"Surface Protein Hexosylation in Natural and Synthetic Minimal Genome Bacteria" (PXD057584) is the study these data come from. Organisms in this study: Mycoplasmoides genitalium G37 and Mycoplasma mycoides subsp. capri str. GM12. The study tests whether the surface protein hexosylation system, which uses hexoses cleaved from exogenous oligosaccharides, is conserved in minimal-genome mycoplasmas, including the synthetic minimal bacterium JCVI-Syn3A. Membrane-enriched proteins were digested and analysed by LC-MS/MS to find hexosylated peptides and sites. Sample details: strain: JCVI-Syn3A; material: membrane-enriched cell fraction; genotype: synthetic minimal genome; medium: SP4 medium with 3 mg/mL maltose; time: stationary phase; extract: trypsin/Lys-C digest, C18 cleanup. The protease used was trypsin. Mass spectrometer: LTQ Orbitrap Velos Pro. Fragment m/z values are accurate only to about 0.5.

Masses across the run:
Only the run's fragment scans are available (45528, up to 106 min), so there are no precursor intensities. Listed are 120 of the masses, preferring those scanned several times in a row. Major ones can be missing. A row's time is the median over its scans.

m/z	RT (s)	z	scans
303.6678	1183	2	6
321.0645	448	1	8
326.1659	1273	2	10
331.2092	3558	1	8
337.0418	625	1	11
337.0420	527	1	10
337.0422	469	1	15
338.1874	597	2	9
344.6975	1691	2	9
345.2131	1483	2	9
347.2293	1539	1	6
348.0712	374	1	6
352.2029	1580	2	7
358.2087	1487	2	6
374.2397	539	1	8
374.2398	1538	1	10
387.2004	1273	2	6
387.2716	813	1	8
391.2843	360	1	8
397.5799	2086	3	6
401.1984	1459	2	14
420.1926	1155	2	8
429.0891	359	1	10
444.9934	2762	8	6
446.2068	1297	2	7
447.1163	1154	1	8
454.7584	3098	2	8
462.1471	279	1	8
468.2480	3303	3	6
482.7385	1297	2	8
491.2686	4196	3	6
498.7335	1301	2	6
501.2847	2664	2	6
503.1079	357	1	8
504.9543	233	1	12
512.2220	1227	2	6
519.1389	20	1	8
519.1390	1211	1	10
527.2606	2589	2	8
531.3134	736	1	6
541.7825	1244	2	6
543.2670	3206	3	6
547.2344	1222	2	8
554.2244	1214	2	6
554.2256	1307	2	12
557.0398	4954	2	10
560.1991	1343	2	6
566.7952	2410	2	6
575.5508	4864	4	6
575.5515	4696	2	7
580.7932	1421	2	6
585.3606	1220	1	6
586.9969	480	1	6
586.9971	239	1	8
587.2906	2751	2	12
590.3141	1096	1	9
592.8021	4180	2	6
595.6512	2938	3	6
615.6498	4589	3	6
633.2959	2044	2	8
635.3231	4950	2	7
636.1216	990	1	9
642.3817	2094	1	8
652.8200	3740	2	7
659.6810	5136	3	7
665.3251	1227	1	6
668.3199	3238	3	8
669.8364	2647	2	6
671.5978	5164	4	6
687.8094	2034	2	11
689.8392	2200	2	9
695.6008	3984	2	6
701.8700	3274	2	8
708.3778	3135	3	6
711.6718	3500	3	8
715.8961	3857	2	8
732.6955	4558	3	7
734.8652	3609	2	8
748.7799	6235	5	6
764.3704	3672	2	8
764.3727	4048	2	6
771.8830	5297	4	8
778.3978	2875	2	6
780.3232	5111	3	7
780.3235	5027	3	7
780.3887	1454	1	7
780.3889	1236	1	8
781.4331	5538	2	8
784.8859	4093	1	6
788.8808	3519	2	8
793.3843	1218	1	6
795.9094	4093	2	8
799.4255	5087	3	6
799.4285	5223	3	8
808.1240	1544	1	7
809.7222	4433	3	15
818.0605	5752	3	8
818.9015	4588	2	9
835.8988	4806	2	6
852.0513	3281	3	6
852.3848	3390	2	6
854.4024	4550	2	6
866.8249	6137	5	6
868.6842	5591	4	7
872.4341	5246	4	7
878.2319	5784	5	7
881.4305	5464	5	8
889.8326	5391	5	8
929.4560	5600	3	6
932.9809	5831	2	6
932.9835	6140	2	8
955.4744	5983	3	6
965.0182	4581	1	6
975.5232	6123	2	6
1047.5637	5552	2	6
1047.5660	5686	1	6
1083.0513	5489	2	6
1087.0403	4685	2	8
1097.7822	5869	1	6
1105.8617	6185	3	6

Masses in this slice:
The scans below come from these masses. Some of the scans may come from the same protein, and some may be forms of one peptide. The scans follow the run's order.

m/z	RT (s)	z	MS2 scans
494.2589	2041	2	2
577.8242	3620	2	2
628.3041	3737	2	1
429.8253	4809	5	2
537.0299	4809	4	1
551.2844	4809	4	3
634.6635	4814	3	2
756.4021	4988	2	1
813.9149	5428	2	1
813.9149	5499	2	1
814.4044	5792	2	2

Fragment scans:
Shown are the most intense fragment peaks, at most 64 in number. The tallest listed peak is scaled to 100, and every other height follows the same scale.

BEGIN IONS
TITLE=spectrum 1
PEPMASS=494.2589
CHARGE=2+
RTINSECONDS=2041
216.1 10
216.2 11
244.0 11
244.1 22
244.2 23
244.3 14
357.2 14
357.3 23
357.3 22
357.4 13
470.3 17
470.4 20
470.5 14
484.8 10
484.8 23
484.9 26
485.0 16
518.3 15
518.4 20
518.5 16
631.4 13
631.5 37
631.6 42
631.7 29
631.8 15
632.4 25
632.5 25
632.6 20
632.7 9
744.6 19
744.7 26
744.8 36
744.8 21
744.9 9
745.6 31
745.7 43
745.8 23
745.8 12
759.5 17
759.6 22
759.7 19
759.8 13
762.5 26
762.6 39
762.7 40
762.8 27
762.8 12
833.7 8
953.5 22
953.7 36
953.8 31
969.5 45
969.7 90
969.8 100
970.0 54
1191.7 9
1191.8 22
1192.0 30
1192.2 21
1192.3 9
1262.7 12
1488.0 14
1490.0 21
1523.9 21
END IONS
Best match: unknown

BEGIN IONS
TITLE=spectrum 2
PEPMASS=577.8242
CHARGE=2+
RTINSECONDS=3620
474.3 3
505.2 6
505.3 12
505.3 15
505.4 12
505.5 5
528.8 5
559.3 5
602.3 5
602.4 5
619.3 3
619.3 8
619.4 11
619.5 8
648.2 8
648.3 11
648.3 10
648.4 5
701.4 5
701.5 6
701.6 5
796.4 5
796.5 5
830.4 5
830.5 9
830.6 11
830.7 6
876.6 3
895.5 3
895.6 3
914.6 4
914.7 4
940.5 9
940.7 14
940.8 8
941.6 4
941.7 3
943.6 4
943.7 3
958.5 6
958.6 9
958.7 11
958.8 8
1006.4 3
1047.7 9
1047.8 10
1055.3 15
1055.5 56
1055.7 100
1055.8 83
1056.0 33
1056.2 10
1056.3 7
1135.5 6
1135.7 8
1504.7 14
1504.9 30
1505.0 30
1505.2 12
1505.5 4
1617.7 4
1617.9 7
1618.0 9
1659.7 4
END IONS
Best match: VPQEVQDVLK, 90%
Source protein: Lon protease (lon, Q6MTF4, Mycoplasma mycoides)
Peak annotations: y9 = 1055.7, y8-H2O = 940.7, y7 = 830.6, y8 = 958.7, y6 = 701.5, b7 = 796.5, y5 = 602.4, b8 = 895.6, y4 = 474.3

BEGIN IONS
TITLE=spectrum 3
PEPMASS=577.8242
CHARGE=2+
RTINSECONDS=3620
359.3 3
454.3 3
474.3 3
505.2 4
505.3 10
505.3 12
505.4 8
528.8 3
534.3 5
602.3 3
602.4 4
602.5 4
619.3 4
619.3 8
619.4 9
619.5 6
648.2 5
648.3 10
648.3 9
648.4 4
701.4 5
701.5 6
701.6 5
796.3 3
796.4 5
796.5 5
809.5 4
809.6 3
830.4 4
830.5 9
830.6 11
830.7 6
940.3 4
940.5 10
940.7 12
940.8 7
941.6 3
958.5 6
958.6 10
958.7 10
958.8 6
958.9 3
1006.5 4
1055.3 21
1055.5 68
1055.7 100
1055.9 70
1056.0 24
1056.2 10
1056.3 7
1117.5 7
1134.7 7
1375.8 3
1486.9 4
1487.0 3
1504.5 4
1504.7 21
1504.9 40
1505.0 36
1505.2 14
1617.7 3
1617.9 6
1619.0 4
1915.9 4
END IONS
The same precursor as scan 2 and at about the same time. Shared peaks include scan 2's b7, y4, y5, y6, y7, y8 and y9.
Best match: VPQEVQDVLK, 90%
Source protein: Lon protease (lon, Q6MTF4, Mycoplasma mycoides)
Peak annotations: y9 = 1055.7, y8-H2O = 940.7, y7 = 830.6, y8 = 958.6, y6 = 701.5, b7 = 796.5, y5 = 602.4, y3 = 359.3, b4 = 454.3, y4 = 474.3

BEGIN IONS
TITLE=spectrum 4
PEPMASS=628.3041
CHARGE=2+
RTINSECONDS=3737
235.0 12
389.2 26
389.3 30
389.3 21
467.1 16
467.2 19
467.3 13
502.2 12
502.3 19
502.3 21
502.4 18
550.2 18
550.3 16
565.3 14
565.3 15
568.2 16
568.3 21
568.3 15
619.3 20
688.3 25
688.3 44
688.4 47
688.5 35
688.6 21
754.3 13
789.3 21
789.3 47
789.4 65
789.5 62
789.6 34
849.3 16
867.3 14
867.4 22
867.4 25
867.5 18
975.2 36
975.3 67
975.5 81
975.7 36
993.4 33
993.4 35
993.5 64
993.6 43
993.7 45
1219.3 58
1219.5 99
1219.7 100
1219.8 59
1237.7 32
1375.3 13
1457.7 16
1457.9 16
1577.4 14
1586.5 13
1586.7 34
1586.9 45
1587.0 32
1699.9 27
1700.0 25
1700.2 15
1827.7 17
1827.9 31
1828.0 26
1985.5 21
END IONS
Best match: DFGM[+15.9949]TGEITLR, 99%
Source protein: Lon protease (lon, Q6MTF4, Mycoplasma mycoides)
Peak annotations: y7 = 789.4, y9 = 993.5, y6 = 688.4, y3 = 389.3, b8 = 867.4, b5 = 568.3, y4 = 502.3, parent-H2O++ = 619.3, b4 = 467.2, b5-H2O = 550.2, b8-H2O = 849.3, b7 = 754.3, a2 = 235.0

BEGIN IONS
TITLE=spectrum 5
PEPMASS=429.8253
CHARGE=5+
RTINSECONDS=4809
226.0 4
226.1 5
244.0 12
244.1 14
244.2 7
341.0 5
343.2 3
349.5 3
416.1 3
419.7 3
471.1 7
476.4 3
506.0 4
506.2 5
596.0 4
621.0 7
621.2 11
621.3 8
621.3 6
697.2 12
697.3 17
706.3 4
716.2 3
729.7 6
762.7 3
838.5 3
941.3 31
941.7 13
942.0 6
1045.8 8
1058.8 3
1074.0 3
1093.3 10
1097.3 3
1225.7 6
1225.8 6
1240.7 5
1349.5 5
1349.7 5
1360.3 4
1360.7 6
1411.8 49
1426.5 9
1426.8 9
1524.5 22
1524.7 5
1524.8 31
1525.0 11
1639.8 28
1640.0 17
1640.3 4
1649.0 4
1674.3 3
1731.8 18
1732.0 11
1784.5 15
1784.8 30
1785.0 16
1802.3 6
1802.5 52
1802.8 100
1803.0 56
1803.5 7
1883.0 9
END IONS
Best match: DKFDDIDIHIHVPEGAVPK, 99%
Source protein: Lon protease (lon, Q6MTF4, Mycoplasma mycoides)
Peak annotations: b16 = 1802.8, y13 = 1411.8, y14 = 1524.8, b16-H2O = 1784.8, y15 = 1639.8, b15 = 1731.8, y7 = 697.3, y2 or b2 = 244.0, b5 = 621.2, y5 = 471.1, b11 = 1349.5, b4 = 506.2, y3 = 343.2

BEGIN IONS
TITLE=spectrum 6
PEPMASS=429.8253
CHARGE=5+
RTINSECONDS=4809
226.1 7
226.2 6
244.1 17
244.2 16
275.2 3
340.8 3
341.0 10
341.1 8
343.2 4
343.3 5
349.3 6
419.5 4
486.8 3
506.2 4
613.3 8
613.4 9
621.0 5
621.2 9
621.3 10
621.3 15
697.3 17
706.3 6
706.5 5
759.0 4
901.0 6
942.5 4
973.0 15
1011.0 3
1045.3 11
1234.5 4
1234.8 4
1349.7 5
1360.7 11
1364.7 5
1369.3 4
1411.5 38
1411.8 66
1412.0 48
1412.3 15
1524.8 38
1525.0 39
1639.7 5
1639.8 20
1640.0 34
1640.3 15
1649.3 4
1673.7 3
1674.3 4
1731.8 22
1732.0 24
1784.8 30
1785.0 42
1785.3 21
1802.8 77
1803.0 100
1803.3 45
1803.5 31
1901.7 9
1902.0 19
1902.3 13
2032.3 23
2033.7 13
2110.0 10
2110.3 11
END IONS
Same precursor as scan 5 and at about the same time. Shared peaks include that scan's b11, b15, b16, y3, y7, y13, y14 and y15.
Best match: DKFDDIDIHIHVPEGAVPK, 99%
Source protein: Lon protease (lon, Q6MTF4, Mycoplasma mycoides)
Peak annotations: b16 = 1803.0, y13 = 1411.8, y14 = 1525.0, y15 = 1640.0, b15 = 1732.0, b2 or y2 = 244.1, y7 = 697.3, b5 = 621.3, b17 or y17 = 1901.7, y7++ = 349.3, b11 = 1349.7, y3 = 343.3, b4 = 506.2

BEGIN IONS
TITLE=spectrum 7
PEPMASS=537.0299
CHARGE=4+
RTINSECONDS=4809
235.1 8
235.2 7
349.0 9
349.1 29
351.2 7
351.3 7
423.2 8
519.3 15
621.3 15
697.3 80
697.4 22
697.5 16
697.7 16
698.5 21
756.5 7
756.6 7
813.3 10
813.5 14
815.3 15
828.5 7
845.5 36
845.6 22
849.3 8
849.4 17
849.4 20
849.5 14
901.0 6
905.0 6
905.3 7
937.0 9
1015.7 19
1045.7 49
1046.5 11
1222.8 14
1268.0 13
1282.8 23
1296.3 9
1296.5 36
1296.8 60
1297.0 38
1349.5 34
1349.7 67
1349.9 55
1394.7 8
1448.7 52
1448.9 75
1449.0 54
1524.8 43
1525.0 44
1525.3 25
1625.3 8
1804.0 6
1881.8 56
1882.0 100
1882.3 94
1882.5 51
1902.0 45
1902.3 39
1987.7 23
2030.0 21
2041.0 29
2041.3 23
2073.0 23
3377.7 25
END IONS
The same neutral mass as scan 5, in a different charge state and at about the same time. The peaks in common include that scan's b5, b11, y7 and y14.
Best match: DKFDDIDIHIHVPEGAVPK, 90%
Source protein: Lon protease (lon, Q6MTF4, Mycoplasma mycoides)
Peak annotations: y7 = 697.3, b12 = 1448.9, b11 = 1349.7, y12 = 1296.8, y17 or b17 = 1902.0, y14 = 1525.0, y7++ = 349.1, y18 = 2030.0, b7 = 849.4, y18++ = 1015.7, b5 = 621.3, y10 = 1046.5

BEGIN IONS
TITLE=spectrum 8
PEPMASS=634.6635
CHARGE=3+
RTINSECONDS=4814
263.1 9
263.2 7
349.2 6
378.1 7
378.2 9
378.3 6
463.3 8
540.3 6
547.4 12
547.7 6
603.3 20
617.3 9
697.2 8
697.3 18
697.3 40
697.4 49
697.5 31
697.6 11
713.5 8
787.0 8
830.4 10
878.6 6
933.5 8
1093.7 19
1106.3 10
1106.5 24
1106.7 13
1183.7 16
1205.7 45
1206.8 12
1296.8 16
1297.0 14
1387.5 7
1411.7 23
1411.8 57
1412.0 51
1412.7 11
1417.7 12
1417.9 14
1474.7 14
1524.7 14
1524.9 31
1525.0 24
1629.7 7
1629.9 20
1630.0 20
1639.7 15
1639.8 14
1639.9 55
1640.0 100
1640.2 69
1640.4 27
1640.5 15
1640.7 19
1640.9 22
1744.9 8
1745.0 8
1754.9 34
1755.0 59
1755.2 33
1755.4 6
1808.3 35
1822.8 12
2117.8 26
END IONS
Compared with scan 5, this peptide measures about 243.12 Da lighter. Shared peaks include scan 5's y7, y13, y14 and y15. Shifted by that mass: scan 5's b4 to 263.1 (b2 here), b5 to 378.2 (b3 here), b11 to 1106.5 (b9 here).
Best match: FDDIDIHIHVPEGAVPK, 99%
Source protein: Lon protease (lon, Q6MTF4, Mycoplasma mycoides)
Peak annotations: y15 = 1640.0, y16 = 1755.0, y13 = 1411.8, y7 = 697.4, b10 = 1205.7, y14 = 1524.9, b9 = 1106.5, b15-H2O = 1640.9, b10++ = 603.3, y12 = 1296.8, y11 = 1183.7, y15+++ = 547.4, b10 isotope = 1206.8, b2 = 263.1, b3 = 378.2, y9 = 933.5, a4 = 463.3, y7++ = 349.2

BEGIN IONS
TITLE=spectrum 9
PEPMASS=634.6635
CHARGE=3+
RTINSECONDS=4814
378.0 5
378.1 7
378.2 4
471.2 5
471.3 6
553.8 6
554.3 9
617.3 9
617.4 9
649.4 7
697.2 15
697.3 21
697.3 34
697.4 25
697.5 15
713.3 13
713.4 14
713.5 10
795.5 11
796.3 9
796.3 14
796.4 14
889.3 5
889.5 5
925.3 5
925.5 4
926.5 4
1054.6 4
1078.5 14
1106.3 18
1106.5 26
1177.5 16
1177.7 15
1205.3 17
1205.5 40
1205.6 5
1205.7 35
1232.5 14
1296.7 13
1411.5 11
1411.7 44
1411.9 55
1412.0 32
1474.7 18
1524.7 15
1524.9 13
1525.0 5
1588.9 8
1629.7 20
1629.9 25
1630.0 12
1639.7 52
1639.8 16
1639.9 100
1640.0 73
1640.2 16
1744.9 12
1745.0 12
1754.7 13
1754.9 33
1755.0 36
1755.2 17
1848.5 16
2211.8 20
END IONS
The same precursor as scan 8 and at about the same time. The peaks in common include that scan's b9, b10, y7, y12, y13, y14, y15 and y16.
Best match: FDDIDIHIHVPEGAVPK, 99%
Source protein: Lon protease (lon, Q6MTF4, Mycoplasma mycoides)
Peak annotations: y15 = 1639.9, y13 = 1411.9, b10 = 1205.5, y16 = 1755.0, y7 = 697.3, b9 = 1106.5, y14 = 1524.7, y8 = 796.4, y12 = 1296.7, b3 = 378.1, y5 = 471.3

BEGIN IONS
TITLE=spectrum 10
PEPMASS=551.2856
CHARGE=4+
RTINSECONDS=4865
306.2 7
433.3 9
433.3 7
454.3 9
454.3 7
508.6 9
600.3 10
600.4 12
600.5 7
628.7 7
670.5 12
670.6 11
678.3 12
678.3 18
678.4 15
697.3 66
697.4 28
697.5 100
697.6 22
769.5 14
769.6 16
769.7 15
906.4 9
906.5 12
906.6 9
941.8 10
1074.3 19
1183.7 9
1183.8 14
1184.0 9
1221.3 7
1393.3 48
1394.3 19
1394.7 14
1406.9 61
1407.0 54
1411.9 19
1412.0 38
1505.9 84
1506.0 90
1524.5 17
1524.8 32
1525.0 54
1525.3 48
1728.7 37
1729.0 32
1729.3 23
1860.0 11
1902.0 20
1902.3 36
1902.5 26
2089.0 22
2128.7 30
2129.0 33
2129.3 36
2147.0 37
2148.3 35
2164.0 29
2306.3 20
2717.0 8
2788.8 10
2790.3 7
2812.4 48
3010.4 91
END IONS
Best match: [+57.0215]-DKFDDIDIHIHVPEGAVPK, 25% / something else, 75%
Source protein: Lon protease (lon, Q6MTF4, Mycoplasma mycoides), if the peptide is right
Peak annotations: y7 = 697.5, b12 = 1506.0, b11 = 1406.9, y14 = 1525.0, y13 = 1412.0, y17 = 1902.3, b5 = 678.3, y11 = 1183.8, y6 = 600.4, b7 = 906.5, b16 = 1860.0, y12+++ = 433.3, y9-H2O+++ = 306.2

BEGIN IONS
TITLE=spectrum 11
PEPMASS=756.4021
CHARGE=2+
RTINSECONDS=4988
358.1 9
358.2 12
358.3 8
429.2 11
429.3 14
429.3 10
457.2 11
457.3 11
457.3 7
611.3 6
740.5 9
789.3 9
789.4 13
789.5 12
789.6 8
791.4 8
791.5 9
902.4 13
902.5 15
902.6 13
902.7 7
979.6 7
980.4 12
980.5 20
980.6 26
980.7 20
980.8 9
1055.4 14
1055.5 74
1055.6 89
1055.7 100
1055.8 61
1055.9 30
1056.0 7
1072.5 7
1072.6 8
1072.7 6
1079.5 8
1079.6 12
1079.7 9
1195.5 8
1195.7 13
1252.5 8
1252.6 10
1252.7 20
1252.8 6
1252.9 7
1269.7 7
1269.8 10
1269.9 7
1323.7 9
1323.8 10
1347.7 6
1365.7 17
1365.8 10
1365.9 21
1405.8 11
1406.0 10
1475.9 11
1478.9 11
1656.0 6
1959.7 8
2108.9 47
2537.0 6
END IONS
Best match: IEDVPQEVQDVLK, 60% / something else, 40%
Source protein: Lon protease (lon, Q6MTF4, Mycoplasma mycoides), if the peptide is right
Peak annotations: y9 = 1055.7, b12 = 1365.9, b11 = 1252.7, a4 = 429.3, b3 = 358.2, b4 = 457.3, y11 = 1269.8, b12-H2O = 1347.7

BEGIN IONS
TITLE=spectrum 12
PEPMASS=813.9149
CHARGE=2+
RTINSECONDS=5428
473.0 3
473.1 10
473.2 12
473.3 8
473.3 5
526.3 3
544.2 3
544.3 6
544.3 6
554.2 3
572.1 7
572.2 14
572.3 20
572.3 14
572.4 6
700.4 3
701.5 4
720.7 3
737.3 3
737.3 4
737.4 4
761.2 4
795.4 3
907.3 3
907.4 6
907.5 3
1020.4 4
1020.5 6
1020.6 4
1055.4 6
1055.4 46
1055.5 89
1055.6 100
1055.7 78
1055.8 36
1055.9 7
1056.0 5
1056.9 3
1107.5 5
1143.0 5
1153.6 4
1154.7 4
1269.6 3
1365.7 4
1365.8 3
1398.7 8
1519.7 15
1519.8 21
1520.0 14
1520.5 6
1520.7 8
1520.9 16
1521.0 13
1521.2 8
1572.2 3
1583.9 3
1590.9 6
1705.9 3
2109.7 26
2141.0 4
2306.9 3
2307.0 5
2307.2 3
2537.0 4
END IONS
Best match: DIEDVPQEVQDVLK, 90%
Source protein: Lon protease (lon, Q6MTF4, Mycoplasma mycoides)
Peak annotations: y9 = 1055.6, b5 = 572.3, b4 = 473.2, y12 = 1398.7, a5 = 544.3, y6 = 701.5, y10 = 1154.7, b10 = 1153.6, y11 = 1269.6, b5-H2O = 554.2

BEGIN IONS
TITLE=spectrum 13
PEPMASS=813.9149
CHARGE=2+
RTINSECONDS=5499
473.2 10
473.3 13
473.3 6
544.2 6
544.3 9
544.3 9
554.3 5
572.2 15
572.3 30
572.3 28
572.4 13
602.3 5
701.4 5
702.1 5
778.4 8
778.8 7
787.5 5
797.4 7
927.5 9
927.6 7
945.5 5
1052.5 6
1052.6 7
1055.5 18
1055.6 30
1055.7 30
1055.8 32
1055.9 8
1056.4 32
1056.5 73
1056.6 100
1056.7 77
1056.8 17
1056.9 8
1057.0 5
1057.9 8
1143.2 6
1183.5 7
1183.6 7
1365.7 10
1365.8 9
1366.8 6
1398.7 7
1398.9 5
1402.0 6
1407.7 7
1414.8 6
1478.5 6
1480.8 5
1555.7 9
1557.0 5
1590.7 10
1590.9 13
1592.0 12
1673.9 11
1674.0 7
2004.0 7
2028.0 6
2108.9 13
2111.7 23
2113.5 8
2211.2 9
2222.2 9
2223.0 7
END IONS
Same precursor as scan 12. The peaks in common include scan 12's b4, b5, y6, y9 and y12.
Best match: DIEDVPQEVQDVLK, 90%
Source protein: Lon protease (lon, Q6MTF4, Mycoplasma mycoides)
Peak annotations: y9 = 1055.8, b5 = 572.3, b4 = 473.3, a5 = 544.3, b7 = 797.4, y12 = 1398.7, b5-H2O = 554.3, b13 = 1480.8, y5 = 602.3, y6 = 701.4

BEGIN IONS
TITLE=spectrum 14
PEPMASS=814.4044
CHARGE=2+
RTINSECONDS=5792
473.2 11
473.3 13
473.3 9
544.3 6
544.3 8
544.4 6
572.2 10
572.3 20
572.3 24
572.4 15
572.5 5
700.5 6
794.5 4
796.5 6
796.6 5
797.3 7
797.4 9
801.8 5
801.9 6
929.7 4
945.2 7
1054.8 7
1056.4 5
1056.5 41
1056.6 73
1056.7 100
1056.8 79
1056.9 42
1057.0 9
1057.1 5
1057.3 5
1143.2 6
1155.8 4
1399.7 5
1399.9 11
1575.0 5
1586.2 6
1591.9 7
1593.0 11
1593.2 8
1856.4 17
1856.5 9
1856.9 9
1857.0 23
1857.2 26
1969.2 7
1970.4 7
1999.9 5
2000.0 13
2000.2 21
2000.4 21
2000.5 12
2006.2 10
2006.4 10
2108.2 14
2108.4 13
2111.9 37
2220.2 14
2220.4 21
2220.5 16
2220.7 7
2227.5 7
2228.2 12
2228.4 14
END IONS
Best match: unassigned

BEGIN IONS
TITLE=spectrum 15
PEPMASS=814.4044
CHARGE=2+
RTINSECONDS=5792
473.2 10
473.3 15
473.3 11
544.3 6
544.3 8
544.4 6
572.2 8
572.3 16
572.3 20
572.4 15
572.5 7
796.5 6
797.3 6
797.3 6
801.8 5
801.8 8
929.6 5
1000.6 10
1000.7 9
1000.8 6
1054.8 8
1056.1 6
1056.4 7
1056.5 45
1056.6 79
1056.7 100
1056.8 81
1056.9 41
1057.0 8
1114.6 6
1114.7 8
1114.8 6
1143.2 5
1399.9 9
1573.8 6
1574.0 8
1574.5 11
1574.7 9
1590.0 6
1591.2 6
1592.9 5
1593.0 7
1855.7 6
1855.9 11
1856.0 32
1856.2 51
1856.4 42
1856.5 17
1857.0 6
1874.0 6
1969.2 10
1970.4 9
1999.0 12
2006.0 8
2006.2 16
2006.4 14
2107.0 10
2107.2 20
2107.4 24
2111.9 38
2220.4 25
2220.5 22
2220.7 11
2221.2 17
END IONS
Best match: unidentified

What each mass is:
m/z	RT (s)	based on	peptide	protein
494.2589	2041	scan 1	unknown	-
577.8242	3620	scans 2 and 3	VPQEVQDVLK	lon
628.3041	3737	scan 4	DFGM[+15.9949]TGEITLR	lon
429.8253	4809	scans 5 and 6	DKFDDIDIHIHVPEGAVPK	lon
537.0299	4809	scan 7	DKFDDIDIHIHVPEGAVPK	lon
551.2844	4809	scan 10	[+57.0215]-DKFDDIDIHIHVPEGAVPK (only a guess)	lon, if the peptide is right
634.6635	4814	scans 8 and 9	FDDIDIHIHVPEGAVPK	lon
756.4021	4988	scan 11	IEDVPQEVQDVLK (uncertain)	lon, if the peptide is right
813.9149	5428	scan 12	DIEDVPQEVQDVLK	lon
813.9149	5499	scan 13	DIEDVPQEVQDVLK	lon
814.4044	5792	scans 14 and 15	unknown	-

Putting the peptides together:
- Scans 2, 3, 4, 5, 6, 7, 8, 9, 12 and 13: 5 peptides of Lon protease (lon, Q6MTF4, Mycoplasma mycoides). These scans cover residues 677-695, 720-730 and 763-776 of its 796 residues. Scans 10 and 11 may belong here too.